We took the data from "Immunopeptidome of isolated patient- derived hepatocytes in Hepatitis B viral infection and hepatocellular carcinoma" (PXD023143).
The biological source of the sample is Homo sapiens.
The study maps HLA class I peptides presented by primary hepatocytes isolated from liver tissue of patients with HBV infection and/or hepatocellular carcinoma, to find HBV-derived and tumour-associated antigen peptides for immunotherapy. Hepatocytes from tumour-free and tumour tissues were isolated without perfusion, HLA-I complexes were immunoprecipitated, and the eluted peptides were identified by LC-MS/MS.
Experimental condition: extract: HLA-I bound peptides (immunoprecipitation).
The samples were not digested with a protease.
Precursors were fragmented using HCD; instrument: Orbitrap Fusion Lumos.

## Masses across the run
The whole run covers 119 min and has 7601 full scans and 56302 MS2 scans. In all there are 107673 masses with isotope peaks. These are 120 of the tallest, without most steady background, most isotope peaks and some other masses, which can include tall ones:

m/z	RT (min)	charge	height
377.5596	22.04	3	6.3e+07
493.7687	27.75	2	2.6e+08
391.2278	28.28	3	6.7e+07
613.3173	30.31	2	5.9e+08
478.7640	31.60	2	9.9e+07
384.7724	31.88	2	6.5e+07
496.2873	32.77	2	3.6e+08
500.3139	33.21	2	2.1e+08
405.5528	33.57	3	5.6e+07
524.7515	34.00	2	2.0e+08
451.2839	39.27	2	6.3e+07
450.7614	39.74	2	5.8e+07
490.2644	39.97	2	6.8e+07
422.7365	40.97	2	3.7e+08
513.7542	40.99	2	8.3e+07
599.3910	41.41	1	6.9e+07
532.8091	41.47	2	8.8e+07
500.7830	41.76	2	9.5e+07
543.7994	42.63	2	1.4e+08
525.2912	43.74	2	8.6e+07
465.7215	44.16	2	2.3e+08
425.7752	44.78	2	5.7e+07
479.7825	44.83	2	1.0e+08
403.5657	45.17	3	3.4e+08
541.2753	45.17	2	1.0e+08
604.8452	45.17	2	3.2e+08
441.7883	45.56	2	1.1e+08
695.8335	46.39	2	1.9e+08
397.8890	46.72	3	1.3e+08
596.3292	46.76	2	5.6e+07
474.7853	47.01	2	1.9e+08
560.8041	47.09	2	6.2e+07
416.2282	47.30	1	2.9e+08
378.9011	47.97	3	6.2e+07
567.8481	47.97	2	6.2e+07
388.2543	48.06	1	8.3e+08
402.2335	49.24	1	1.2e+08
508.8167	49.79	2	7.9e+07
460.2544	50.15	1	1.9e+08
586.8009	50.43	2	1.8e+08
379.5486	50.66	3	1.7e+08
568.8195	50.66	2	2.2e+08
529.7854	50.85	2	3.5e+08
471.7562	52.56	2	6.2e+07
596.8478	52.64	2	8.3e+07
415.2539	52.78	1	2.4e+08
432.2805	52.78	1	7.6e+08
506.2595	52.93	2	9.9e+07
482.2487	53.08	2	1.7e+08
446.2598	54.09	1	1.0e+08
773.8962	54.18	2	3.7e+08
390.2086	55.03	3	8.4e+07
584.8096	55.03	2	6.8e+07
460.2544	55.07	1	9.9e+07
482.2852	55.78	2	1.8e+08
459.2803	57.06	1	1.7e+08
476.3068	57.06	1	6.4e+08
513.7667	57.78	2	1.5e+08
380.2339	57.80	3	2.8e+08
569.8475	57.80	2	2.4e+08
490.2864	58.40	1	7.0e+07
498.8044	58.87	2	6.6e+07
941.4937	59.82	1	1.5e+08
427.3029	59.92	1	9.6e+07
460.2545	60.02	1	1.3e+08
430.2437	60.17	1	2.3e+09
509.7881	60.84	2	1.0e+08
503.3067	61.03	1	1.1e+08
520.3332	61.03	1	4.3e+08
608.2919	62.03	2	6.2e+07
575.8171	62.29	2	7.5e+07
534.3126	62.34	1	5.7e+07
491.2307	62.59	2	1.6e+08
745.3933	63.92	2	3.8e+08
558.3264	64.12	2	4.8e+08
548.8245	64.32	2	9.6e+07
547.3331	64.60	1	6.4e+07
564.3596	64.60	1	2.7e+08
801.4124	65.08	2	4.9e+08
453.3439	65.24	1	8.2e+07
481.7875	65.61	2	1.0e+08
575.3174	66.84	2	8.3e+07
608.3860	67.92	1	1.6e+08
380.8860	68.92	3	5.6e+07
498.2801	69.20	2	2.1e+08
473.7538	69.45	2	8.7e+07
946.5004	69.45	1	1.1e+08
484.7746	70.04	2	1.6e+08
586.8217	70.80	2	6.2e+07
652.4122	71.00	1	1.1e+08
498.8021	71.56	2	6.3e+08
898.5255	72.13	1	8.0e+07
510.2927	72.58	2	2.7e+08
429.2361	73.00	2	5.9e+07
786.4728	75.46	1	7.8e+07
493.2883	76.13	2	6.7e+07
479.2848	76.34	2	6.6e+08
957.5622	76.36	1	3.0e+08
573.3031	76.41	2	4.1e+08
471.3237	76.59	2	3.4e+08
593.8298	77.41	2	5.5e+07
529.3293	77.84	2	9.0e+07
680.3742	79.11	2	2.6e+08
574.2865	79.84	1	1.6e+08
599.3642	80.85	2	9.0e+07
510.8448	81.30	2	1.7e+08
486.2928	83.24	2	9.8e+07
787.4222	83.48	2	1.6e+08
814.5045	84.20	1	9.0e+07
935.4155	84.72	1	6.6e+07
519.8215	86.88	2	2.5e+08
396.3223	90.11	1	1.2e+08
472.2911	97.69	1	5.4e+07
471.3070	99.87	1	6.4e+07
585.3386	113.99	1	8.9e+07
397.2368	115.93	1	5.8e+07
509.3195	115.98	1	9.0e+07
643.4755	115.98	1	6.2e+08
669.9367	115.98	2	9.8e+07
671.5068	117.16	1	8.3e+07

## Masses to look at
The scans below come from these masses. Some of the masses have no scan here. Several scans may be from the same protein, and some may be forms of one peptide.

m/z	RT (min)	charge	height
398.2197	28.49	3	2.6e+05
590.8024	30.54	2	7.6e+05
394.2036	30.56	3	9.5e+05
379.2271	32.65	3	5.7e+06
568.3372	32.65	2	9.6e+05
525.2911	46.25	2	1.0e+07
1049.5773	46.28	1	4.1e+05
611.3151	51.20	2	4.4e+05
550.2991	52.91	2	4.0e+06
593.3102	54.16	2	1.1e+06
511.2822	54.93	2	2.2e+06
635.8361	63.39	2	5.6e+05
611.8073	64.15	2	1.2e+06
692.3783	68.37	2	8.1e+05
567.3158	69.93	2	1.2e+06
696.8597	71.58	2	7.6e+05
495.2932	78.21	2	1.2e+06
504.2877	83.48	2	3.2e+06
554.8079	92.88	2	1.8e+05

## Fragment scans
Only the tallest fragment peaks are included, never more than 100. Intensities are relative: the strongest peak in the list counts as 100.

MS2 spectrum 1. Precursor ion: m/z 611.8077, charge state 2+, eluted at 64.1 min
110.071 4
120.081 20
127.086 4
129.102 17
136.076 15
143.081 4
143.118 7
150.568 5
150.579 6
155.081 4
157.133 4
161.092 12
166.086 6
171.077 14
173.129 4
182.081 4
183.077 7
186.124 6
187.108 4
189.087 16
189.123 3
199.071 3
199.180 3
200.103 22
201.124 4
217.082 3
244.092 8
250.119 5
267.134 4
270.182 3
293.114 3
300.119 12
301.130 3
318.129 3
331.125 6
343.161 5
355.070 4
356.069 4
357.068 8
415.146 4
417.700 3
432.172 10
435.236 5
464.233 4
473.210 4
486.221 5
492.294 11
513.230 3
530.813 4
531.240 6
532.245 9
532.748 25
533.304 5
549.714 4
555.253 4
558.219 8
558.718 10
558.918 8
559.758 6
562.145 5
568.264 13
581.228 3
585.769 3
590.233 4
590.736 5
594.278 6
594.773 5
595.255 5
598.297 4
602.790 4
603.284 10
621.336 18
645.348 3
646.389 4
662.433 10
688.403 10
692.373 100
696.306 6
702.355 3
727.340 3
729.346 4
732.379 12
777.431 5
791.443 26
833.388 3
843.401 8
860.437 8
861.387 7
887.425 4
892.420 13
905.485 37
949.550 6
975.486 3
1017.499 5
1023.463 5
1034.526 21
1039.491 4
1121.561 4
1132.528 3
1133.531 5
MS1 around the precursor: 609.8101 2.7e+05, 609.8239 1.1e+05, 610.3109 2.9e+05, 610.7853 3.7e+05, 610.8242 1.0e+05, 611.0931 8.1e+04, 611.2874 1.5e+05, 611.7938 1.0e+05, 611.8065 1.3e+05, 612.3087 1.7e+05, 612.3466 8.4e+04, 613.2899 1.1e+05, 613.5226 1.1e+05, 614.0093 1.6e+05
Sequence: TSENVAERFGI
Estimated probability: 0.99
From: 3-ketoacyl-CoA thiolase, peroxisomal (ACAA1, P09110)
Fragment assignments:
692.373	y6
905.485	y8
791.443	y7
1034.526	y9
120.081	imm F
621.336	y5
189.087	b2
171.077	b2-H2O
161.092	a2
300.119	b3-H2O
492.294	y4
432.172	b4
244.092	int EN
531.240	b5
331.125	int SEN
1017.499	y9-NH3
343.161	int ENV
887.425	b8
1121.561	y10
415.146	b4-NH3
513.230	b5-H2O
217.082	int SE
189.123	y2
318.129	b3
199.071	int SE-H2O

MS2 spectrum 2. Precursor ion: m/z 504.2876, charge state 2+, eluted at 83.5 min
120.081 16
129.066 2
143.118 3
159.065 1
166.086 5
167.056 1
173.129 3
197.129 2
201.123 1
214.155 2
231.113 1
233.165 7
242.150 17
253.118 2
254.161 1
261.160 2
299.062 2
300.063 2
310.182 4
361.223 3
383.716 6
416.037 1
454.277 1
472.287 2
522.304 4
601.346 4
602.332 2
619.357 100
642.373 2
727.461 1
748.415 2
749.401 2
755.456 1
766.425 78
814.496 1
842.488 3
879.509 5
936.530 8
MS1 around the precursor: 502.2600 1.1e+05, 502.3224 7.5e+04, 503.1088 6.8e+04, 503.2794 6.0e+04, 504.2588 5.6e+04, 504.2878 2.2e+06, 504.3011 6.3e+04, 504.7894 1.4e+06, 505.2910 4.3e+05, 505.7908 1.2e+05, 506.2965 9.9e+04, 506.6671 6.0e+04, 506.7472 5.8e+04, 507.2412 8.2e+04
Sequence: AGIFPRLSF
Estimated probability: 0.99
From: Putative lipid scramblase CLPTM1 (CLPTM1, O96005)
Fragment assignments:
619.357	y5
766.425	y6
242.150	b3
120.081	imm F
936.530	y8
233.165	int IF-CO
383.716	y6++
879.509	y7
166.086	y1
601.346	y5-H2O
310.182	y5++
522.304	y4
842.488	b8
173.129	int LS-CO
261.160	int IF
602.332	y5-NH3
253.118	y2
214.155	a3
749.401	y6-NH3
129.066	b2
642.373	b6
748.415	y6-H2O
254.161	int PR
454.277	int PRLS
814.496	a8
727.461	a7
755.456	b7
201.123	int LS

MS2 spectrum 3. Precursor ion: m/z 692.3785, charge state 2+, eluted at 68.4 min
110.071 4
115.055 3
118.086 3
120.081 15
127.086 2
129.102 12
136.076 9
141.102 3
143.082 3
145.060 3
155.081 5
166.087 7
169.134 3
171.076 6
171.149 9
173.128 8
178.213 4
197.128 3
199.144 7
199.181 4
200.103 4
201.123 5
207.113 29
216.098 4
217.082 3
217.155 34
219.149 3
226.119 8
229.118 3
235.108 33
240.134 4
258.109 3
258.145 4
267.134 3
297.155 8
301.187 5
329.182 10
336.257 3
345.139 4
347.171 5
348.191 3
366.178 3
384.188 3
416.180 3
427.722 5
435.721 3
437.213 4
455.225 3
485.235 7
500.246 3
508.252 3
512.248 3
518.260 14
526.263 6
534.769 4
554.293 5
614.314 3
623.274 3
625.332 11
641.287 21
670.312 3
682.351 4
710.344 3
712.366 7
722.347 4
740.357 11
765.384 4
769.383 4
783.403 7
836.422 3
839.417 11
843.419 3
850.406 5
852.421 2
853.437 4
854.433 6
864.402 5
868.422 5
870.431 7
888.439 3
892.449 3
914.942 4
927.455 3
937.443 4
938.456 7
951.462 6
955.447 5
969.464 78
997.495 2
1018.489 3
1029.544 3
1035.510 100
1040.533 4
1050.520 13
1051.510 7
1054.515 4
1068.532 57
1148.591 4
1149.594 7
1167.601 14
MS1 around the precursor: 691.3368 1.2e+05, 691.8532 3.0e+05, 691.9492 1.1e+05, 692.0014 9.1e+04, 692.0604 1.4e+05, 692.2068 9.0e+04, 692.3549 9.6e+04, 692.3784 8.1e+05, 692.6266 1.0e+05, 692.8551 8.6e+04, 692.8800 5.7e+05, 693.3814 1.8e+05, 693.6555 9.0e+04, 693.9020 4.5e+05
Sequence: LSGAPQASAADVVVV
Estimated probability: 0.99
From: 3-ketoacyl-CoA thiolase, peroxisomal (ACAA1, P09110)
Fragment assignments:
969.464	b11
1068.532	b12
217.155	y2
1167.601	b13
1050.520	b12-H2O
625.332	b7
329.182	b4
226.119	int GAP
297.155	int APQ
173.128	a2
712.366	b8
1149.594	b13-H2O
199.144	y2-H2O
783.403	b9
1051.510	b12-NH3
854.433	b10
526.263	int PQASAA
951.462	b11-H2O
301.187	a4
201.123	b2
554.293	b6
765.384	b9-H2O
1040.533	a12
240.134	b3-H2O
258.145	b3
216.098	int SGA
345.139	int SAAD
118.086	y1
258.109	int AAD
455.225	int PQASA
384.188	int PQAS
836.422	b10-H2O

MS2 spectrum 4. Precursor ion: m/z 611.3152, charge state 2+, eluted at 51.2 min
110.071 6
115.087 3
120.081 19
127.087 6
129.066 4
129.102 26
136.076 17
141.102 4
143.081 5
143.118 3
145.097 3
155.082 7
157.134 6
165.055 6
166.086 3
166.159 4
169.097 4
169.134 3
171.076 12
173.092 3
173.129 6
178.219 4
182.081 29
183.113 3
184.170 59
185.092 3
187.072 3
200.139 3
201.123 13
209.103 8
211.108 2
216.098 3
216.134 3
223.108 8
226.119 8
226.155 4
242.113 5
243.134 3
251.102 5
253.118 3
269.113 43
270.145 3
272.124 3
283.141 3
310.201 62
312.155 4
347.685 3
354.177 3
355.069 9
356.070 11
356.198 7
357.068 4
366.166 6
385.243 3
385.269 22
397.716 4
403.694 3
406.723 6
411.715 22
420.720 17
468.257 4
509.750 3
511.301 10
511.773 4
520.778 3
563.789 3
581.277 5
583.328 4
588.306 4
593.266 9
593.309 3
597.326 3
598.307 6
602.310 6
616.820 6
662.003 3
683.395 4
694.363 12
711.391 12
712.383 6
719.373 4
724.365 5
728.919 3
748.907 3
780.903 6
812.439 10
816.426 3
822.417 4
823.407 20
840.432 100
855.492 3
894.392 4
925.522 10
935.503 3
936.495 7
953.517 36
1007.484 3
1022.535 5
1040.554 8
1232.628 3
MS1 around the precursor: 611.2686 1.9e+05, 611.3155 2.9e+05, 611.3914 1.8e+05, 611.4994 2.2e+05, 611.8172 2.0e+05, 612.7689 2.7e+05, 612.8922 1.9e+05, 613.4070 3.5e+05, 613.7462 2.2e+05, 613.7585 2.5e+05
Sequence: QQRANLEISY
Estimated probability: 0.95
From: Nostrin (NOSTRIN, Q8IVI9)
Fragment assignments:
840.432	b7
269.113	y2
953.517	b8
182.081	y1
411.715	b7-H2O++
823.407	b7-NH3
420.720	b7++
136.076	imm Y
201.123	int IS
711.391	b6
694.363	b6-NH3
925.522	a8
812.439	a7
1040.554	b9
936.495	b8-NH3
356.198	b6++
598.307	b5
602.310	prec-H2O++
173.129	int IS-CO
581.277	b5-NH3
1022.535	b9-H2O
251.102	y2-H2O
511.773	b9-H2O++
822.417	b7-H2O
683.395	a6
468.257	b8-H2O++
243.134	int LE
935.503	b8-H2O
347.685	b6-NH3++
520.778	b9++
183.113	int IS-H2O

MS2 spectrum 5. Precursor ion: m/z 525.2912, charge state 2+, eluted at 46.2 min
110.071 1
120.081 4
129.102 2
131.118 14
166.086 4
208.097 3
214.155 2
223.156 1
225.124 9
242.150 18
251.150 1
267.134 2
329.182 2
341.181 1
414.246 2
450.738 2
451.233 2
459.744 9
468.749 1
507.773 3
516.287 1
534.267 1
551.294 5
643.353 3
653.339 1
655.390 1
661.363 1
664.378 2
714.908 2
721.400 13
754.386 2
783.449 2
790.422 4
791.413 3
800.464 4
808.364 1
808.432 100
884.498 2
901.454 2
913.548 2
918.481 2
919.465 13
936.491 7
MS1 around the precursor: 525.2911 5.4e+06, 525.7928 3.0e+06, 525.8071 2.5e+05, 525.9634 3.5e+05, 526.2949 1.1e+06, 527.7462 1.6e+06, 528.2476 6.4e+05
Sequence: LQSGIRQTF
Estimated probability: 0.99
From: Fasciculation and elongation protein zeta-1 (FEZ1, Q99689)
Fragment assignments:
808.432	y7
242.150	b2
721.400	y6
919.465	y8-NH3
225.124	b2-NH3
459.744	y8-H2O++
936.491	y8
551.294	y4
120.081	imm F
790.422	y7-H2O
166.086	y1
791.413	y7-NH3
664.378	y5
267.134	y2
918.481	y8-H2O
329.182	b3
214.155	a2
414.246	int SGIR
783.449	b7
884.498	b8
534.267	y4-NH3
655.390	b6
516.287	prec-H2O++
468.749	y8++

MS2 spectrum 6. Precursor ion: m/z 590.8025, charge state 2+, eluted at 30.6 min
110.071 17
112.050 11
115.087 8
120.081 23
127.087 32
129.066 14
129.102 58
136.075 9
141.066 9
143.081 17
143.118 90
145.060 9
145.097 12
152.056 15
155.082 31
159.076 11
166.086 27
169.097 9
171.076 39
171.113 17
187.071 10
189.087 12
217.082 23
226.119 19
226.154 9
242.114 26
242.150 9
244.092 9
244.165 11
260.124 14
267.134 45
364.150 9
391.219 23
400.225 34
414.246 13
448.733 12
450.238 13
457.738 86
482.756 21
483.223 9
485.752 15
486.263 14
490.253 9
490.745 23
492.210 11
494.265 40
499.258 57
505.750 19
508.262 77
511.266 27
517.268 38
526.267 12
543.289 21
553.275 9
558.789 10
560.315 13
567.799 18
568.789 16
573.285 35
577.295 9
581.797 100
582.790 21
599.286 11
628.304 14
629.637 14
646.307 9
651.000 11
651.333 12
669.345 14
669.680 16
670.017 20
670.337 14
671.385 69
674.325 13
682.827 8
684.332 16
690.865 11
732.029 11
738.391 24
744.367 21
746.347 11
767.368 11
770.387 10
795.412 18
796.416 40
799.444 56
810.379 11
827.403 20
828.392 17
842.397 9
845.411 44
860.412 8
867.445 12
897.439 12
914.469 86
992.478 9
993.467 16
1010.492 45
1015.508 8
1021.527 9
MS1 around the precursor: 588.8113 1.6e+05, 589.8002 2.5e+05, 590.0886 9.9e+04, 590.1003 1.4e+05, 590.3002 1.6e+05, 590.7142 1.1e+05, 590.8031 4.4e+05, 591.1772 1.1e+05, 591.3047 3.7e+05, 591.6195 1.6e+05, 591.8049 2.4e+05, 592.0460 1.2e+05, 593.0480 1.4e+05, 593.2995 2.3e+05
Sequence: GISREKQDTF
Estimated probability: 0.99
From: 3-ketoacyl-CoA thiolase, peroxisomal (ACAA1, P09110)
Fragment assignments:
581.797	prec-H2O++
143.118	a2
457.738	b8++
914.469	b8
508.262	b9++
671.385	b6
499.258	b9-H2O++
799.444	b7
1010.492	y8
267.134	y2
400.225	b7++
166.086	y1
120.081	imm F
391.219	b7-H2O++
217.082	int DT
543.289	b5
505.750	y8++
171.113	b2
993.467	y8-NH3
414.246	b4
189.087	int DT-CO
448.733	b8-H2O++
897.439	b8-NH3
526.267	b5-NH3
492.210	y4-H2O
992.478	y8-H2O
364.150	y3-H2O
244.092	int QD

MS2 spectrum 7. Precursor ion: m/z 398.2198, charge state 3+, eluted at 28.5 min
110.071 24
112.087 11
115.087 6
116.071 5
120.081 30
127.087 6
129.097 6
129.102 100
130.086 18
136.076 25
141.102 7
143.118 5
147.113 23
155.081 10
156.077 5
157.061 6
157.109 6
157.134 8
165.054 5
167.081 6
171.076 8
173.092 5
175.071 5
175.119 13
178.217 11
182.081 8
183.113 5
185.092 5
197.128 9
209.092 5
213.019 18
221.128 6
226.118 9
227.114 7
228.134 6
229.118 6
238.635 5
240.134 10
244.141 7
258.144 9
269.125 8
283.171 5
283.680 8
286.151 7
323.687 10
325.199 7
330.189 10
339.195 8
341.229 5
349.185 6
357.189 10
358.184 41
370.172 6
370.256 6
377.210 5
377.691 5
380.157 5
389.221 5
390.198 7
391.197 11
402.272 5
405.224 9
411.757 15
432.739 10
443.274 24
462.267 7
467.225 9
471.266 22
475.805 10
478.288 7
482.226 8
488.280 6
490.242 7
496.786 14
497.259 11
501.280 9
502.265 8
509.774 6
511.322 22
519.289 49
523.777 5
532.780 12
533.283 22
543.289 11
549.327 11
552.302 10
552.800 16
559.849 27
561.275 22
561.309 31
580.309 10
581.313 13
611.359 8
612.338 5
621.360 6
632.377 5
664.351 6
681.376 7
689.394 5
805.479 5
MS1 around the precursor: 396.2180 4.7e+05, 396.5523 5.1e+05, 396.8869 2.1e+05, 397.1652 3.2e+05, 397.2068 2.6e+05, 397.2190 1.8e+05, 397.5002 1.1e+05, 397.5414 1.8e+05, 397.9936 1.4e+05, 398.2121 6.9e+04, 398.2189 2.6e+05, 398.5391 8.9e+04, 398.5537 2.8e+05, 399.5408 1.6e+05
Sequence: AERFGISREK
Estimated probability: 0.99
From: 3-ketoacyl-CoA thiolase, peroxisomal (ACAA1, P09110)
Fragment assignments:
129.102	y1-H2O
519.289	y4
561.309	y9++
120.081	imm F
147.113	y1
561.275	b5
533.283	a5
130.086	y1-NH3
552.800	y9-NH3++
496.786	y8++
112.087	imm R-NH3
357.189	b3
552.302	y9-H2O++
258.144	y2-H2O
501.280	y4-H2O
502.265	y4-NH3
490.242	int ERFG
173.092	a2
632.377	y5
523.777	b9++
689.394	y6

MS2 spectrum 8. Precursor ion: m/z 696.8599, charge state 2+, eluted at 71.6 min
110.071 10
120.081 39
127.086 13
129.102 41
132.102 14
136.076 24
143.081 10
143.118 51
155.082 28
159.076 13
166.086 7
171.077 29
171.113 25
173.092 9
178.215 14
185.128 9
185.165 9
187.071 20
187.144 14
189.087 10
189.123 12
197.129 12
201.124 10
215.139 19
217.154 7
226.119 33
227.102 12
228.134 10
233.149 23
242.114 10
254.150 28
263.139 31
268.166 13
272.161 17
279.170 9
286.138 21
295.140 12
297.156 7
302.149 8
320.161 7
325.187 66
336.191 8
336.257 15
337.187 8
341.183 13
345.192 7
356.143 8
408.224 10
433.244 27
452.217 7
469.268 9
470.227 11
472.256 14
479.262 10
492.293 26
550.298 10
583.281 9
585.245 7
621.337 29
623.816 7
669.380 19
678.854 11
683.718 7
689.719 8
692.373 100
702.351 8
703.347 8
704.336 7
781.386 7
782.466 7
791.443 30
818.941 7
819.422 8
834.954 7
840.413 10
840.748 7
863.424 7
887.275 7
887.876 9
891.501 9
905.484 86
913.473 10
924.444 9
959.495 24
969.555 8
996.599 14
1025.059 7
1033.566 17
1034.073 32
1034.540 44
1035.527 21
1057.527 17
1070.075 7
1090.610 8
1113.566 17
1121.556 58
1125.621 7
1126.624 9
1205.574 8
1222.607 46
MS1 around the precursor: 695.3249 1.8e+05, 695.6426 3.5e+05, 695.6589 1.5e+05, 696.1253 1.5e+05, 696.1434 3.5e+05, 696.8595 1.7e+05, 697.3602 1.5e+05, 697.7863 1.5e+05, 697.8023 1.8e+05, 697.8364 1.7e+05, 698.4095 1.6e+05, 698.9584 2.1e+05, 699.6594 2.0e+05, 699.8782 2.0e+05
Compared with scan 1, the neutral mass is about 170.10 Da heavier. Shared peaks include scan 1's y2, y4, y5, y6, y7, y8 and y10. Moved by the same mass: that scan's b8 to 1057.527 (b10 here).
Sequence: GITSENVAERFGI
Estimated probability: 0.99
From: 3-ketoacyl-CoA thiolase, peroxisomal (ACAA1, P09110)
Fragment assignments:
692.373	y6
905.484	y8
1121.556	y10
143.118	a2
1222.607	y11
120.081	imm F
791.443	y7
621.337	y5
254.150	b3-H2O
492.293	y4
171.113	b2
272.161	b3
1057.527	b10
132.102	y1
341.183	b4-H2O
189.123	y2
470.227	b5-H2O
1205.574	y11-NH3
336.191	y3

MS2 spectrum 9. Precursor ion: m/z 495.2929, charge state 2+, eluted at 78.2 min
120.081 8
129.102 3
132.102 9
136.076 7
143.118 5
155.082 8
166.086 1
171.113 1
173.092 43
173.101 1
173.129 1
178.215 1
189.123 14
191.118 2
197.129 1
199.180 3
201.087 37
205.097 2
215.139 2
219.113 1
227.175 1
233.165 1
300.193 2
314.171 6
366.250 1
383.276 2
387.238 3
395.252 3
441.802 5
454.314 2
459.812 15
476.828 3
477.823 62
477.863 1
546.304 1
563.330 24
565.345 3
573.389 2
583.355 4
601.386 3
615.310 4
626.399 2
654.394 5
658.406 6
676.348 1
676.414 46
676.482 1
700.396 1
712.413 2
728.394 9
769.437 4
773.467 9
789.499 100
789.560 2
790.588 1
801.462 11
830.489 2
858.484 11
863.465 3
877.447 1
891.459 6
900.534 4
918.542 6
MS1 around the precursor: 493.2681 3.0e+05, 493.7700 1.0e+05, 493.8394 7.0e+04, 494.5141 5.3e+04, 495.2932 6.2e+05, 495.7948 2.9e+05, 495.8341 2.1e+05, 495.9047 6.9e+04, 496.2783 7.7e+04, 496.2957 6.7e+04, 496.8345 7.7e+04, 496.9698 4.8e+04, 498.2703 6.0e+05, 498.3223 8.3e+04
Sequence: AELIRAFGL
Estimated probability: 0.99
From: Protein LMBR1L (LMBR1L, Q6UX01)
Fragment assignments:
789.499	y7
676.414	y6
173.092	a2
201.087	b2
563.330	y5
189.123	y2
801.462	b7
858.484	b8
773.467	a7
132.102	y1
120.081	imm F
314.171	b3
918.542	y8
654.394	b6
900.534	y8-H2O
583.355	b5
199.180	int LI-CO
565.345	b5-H2O
395.252	y7++
830.489	a8
191.118	int AF-CO
205.097	int FG
383.276	int LIR
626.399	a6
454.314	int LIRA
546.304	y5-NH3
227.175	int LI
171.113	y2-H2O
219.113	int AF

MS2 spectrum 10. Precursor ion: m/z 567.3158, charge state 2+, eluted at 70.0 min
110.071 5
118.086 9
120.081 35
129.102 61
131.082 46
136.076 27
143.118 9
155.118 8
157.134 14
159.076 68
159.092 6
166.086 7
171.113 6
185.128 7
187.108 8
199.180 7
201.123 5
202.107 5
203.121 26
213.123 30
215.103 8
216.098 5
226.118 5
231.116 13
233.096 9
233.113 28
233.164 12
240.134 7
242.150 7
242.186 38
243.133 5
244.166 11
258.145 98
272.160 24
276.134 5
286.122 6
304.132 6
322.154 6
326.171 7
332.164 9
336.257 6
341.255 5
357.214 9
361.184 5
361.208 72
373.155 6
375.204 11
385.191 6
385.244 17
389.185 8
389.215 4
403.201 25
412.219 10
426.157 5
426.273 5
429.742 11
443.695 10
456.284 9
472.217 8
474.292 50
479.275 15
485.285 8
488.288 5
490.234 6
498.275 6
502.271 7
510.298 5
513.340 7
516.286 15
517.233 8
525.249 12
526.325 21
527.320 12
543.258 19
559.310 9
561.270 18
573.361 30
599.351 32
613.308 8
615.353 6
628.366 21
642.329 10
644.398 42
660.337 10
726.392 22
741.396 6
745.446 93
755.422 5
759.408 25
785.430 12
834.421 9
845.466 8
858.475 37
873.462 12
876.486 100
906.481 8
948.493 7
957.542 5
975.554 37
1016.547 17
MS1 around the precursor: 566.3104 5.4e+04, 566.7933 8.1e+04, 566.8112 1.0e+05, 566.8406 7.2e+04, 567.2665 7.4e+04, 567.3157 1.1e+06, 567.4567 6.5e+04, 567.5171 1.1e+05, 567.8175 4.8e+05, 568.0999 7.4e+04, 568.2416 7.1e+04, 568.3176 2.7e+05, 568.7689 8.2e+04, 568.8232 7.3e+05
Sequence: SAVMTAVLKDV
Estimated probability: 0.99
From: 3-ketoacyl-CoA thiolase, peroxisomal (ACAA1, P09110)
Fragment assignments:
876.486	y8
258.145	b3
745.446	y7
361.208	y3
159.076	b2
474.292	y4
131.082	a2
644.398	y6
242.186	int LK
975.554	y9
858.475	y8-H2O
573.361	y5
233.113	y2
203.121	int VM-CO
403.201	int AVMT
272.160	int TAV
543.258	b6-H2O
561.270	b6
385.244	int TAVL
1016.547	b10
479.275	y9-H2O++
231.116	int VM
429.742	y8-H2O++
660.337	b7
642.329	b7-H2O
118.086	y1
143.118	int AV-CO
233.096	int MT
357.214	int LKD
456.284	y4-H2O
332.164	int VMT
389.185	b4
215.103	y2-H2O
240.134	b3-H2O
286.122	int MTA-H2O
304.132	int MTA
171.113	int AV
490.234	b5
341.255	int VLK
957.542	y9-H2O

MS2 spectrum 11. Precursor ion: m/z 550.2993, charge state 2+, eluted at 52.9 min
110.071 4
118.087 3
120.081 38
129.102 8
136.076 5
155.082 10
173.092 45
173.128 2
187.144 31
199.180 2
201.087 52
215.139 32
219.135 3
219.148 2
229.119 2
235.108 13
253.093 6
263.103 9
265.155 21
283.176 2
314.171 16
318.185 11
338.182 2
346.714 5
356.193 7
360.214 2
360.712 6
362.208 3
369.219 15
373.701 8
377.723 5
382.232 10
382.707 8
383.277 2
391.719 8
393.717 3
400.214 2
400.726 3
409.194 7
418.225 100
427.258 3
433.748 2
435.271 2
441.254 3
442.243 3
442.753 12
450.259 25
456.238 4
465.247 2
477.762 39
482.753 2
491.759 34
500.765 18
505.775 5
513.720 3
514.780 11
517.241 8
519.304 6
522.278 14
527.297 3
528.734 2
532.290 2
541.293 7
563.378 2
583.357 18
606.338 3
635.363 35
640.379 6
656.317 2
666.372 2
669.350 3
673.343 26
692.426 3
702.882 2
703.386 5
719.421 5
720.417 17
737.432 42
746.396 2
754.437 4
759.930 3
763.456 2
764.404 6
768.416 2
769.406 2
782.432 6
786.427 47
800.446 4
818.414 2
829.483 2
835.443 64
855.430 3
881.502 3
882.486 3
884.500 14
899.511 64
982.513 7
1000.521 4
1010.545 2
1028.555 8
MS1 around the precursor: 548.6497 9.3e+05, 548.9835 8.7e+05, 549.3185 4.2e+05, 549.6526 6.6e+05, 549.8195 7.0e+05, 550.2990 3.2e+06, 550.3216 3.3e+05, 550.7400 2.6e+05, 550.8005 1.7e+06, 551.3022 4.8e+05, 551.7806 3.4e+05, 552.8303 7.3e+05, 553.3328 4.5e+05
Sequence: AELLRHDFV
Estimated probability: 0.99
From: Serine/threonine-protein kinase TAO3 (TAOK3, Q9H2K8)
Fragment assignments:
418.225	b7++
835.443	b7
899.511	y7
201.087	b2
786.427	y6
173.092	a2
120.081	imm F
491.759	b8++
673.343	y5
450.259	y7++
265.155	y2
583.357	b5
720.417	b6
314.171	b3
522.278	int LRHD
235.108	int DF-CO
514.780	y8++
263.103	int DF
1028.555	y8
517.241	y4
982.513	b8
541.293	prec-H2O++
409.194	int RHD
253.093	int HD
360.712	b6++
505.775	y8-H2O++
703.386	b6-NH3
110.071	imm H
692.426	a6
882.486	y7-NH3
118.087	y1
441.254	y7-H2O++
881.502	y7-H2O
427.258	b4
393.717	y6++
383.277	int LLR
656.317	y5-NH3
768.416	y6-H2O
283.176	b5-H2O++
769.406	y6-NH3
818.414	b7-NH3
482.753	b8-H2O++
1010.545	y8-H2O
Likely also present: TLFPGKVHSL/2 at m/z 549.82, with b2 215.139, y2 219.135, y3 356.193, b3 362.208, y6 640.379, y7 737.432, y8 884.500

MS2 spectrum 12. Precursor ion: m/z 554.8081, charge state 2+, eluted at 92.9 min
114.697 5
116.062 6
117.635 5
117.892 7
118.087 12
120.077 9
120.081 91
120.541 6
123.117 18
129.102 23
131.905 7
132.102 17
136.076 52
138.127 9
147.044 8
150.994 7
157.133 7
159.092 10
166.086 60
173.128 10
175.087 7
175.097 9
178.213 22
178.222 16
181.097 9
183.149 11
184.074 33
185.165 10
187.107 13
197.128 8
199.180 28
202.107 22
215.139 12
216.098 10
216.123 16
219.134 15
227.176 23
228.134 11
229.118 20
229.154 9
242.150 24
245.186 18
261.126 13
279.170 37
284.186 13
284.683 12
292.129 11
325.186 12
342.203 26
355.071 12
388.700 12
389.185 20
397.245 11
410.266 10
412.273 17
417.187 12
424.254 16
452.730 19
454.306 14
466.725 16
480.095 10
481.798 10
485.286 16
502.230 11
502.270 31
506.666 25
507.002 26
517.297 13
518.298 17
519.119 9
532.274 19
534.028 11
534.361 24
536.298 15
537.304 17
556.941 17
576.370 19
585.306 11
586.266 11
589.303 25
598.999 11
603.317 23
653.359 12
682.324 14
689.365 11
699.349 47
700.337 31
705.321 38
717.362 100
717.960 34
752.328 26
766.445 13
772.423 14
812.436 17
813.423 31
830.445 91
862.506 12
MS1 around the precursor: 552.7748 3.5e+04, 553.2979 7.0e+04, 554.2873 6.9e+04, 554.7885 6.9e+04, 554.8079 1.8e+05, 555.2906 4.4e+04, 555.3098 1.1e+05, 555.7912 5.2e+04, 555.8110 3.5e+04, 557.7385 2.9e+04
Sequence: LQM[Oxidation]LTNILF
Estimated probability: 0.99
From: Fasciculation and elongation protein zeta-1 (FEZ1, Q99689)
Fragment assignments:
717.362	b6
830.445	b7
120.081	imm F
166.086	y1
699.349	b6-H2O
279.170	y2
502.270	b4
700.337	b6-NH3
813.423	b7-NH3
242.150	b2
603.317	b5
389.185	b3
812.436	b7-H2O
766.445	b7-CH4SO
653.359	b6-CH4SO
325.186	b3-CH4SO
689.365	a6
585.306	b5-H2O

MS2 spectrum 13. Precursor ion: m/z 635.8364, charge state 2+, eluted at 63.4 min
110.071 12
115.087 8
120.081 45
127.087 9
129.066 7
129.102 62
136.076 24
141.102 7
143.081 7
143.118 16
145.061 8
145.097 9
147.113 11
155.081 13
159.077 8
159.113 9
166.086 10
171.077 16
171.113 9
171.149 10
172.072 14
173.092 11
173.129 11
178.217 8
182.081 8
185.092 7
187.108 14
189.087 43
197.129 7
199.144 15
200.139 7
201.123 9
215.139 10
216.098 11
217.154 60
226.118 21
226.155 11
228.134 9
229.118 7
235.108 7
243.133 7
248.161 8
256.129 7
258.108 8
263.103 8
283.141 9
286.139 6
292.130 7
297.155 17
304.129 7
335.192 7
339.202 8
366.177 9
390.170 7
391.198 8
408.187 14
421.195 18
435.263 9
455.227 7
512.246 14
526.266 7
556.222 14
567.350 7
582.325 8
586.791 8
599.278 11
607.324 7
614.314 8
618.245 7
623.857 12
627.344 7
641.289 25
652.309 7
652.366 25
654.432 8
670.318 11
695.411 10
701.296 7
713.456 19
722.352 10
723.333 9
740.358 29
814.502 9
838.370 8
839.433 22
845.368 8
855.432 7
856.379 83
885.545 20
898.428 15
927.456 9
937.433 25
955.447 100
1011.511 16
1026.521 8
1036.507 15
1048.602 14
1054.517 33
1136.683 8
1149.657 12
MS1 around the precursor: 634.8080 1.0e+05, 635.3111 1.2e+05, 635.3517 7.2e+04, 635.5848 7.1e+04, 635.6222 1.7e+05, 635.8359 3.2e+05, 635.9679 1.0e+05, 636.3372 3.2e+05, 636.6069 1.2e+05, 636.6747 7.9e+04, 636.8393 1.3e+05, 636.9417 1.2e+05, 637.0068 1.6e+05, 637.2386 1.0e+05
Relative to scan 3, the neutral mass is about 113.08 Da lighter. Recurring here: scan 3's y2. Moved by the same mass: scan 3's b3 to 145.061 (b2 here), b4 to 216.098 (b3 here), b7 to 512.246 (b6 here), b8 to 599.278 (b7 here), b9 to 670.318 (b8 here).
Sequence: SGAPQASAADVVVV
Estimated probability: 0.99
From: 3-ketoacyl-CoA thiolase, peroxisomal (ACAA1, P09110)
Fragment assignments:
955.447	b11
856.379	b10
217.154	y2
1054.517	b12
937.433	b11-H2O
226.118	int GAP
297.155	int APQ
1036.507	b12-H2O
199.144	y2-H2O
512.246	b6
216.098	b3
599.278	b7
670.318	b8
927.456	a11
145.061	b2
258.108	int AAD
838.370	b10-H2O
1026.521	a12
652.309	b8-H2O
455.227	int PQASA
526.266	int PQASAA
286.139	int ADV

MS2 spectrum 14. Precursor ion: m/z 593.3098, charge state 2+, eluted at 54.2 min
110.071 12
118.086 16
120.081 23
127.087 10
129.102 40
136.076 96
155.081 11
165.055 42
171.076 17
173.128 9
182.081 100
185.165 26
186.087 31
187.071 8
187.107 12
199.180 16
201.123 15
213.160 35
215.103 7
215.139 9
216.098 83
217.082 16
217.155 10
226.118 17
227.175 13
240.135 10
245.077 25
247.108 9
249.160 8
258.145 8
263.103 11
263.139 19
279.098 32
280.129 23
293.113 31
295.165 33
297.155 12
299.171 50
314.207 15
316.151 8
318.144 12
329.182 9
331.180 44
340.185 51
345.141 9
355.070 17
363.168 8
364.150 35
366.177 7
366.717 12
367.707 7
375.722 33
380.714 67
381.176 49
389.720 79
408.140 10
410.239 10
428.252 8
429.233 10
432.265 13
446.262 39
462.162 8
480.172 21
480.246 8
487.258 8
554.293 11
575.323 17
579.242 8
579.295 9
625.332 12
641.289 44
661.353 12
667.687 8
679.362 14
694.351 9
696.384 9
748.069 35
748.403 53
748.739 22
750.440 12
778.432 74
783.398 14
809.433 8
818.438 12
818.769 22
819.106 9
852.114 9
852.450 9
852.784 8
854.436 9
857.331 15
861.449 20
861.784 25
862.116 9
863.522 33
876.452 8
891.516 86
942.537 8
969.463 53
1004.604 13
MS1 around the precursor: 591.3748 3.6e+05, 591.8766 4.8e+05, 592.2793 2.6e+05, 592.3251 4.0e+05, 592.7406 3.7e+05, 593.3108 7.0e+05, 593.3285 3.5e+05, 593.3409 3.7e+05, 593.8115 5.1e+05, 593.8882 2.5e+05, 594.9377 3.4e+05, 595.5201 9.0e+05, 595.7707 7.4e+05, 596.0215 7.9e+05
Relative to scan 3, this peptide measures about 198.14 Da lighter. Shared peaks include that scan's b4, b6, b7, b9, b10, b11, y1 and y2.
Sequence: LSGAPQASAADVV
Estimated probability: 0.90
From: 3-ketoacyl-CoA thiolase, peroxisomal (ACAA1, P09110)
Fragment assignments:
969.463	b11
118.086	y1
201.123	b2
783.398	b9
625.332	b7
554.293	b6
240.135	b3-H2O
217.155	y2
854.436	b10
329.182	b4
173.128	a2
694.351	b8-H2O
258.145	b3

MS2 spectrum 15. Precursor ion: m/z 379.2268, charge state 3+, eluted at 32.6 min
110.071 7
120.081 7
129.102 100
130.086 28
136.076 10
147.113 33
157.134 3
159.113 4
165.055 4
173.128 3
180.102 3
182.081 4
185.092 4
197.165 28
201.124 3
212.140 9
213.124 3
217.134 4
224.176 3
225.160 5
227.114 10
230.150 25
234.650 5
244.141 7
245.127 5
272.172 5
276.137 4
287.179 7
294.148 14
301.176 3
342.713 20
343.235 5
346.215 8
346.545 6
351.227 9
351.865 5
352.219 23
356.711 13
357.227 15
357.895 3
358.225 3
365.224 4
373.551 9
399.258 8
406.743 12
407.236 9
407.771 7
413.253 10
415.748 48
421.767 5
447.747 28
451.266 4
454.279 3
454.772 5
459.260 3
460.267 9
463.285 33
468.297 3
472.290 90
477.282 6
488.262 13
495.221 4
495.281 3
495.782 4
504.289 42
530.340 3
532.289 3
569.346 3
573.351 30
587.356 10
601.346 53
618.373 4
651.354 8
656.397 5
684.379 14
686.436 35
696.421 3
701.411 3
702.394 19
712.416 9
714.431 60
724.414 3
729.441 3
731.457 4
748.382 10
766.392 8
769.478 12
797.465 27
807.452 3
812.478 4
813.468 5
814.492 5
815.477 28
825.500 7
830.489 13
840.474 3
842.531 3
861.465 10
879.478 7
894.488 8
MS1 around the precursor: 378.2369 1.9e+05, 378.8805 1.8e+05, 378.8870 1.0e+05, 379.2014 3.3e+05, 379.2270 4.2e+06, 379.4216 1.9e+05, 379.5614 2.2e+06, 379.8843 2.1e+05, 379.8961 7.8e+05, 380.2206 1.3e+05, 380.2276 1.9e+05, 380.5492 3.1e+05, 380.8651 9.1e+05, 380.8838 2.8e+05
Sequence: KISRPFLM[Oxidation]K
Estimated probability: 0.99
From: Nostrin (NOSTRIN, Q8IVI9)
Fragment assignments:
129.102	y1-H2O
472.290	y8-CH4SO++
415.748	y7-CH4SO++
504.289	y8++
147.113	y1
447.747	y7++
130.086	y1-NH3
230.150	y2-CH4SO
357.227	int ISR
294.148	y2
830.489	y7-CH4SO
356.711	b6-NH3++
488.262	int SRPF
587.356	y5-CH4SO
413.253	b7-NH3++
712.416	b6-NH3
373.551	prec-NH3+++
407.236	y3
651.354	y5
894.488	y7
120.081	imm F
825.500	b7-NH3
343.235	y3-CH4SO
234.650	b4-NH3++
225.160	b2-NH3
421.767	b7++
365.224	b6++
495.782	y8-NH3++
276.137	y2-H2O
495.281	b8++
358.225	prec-CH4SO+++ 13C
454.279	int ISRP
807.452	y6
729.441	b6
468.297	b4-NH3
842.531	b7
357.895	prec-CH4SO+++
224.176	b2-H2O

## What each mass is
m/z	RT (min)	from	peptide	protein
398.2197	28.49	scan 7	AERFGISREK	ACAA1
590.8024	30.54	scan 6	GISREKQDTF	ACAA1
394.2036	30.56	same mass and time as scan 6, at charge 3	GISREKQDTF	ACAA1
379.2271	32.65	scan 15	KISRPFLM[Oxidation]K	NOSTRIN
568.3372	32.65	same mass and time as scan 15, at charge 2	KISRPFLM[Oxidation]K	NOSTRIN
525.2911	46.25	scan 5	LQSGIRQTF	FEZ1
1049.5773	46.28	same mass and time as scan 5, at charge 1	LQSGIRQTF	FEZ1
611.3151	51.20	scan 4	QQRANLEISY	NOSTRIN
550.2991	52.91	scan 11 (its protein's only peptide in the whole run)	AELLRHDFV	TAOK3 (rests on one peptide)
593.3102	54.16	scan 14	LSGAPQASAADVV	ACAA1
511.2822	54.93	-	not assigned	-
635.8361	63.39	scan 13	SGAPQASAADVVVV	ACAA1
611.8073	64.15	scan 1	TSENVAERFGI	ACAA1
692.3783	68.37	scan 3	LSGAPQASAADVVVV	ACAA1
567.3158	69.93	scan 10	SAVMTAVLKDV	ACAA1
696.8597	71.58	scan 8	GITSENVAERFGI	ACAA1
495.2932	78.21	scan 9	AELIRAFGL	LMBR1L
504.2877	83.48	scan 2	AGIFPRLSF	CLPTM1
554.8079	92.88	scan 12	LQM[Oxidation]LTNILF	FEZ1

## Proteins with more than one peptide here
- Scans 1, 3, 6, 7, 8, 10, 13 and 14: 8 peptides of 3-ketoacyl-CoA thiolase, peroxisomal (ACAA1, P09110). These scans cover residues 27-41, 66-76 and 182-202 of its 424 residues.
- Scans 4 and 15: 2 peptides of Nostrin (NOSTRIN, Q8IVI9). These scans cover residues 36-45 and 401-409 of its 506 residues.
- Scans 5 and 12: 2 peptides of Fasciculation and elongation protein zeta-1 (FEZ1, Q99689). These scans cover residues 324-332 and 360-368 of its 392 residues.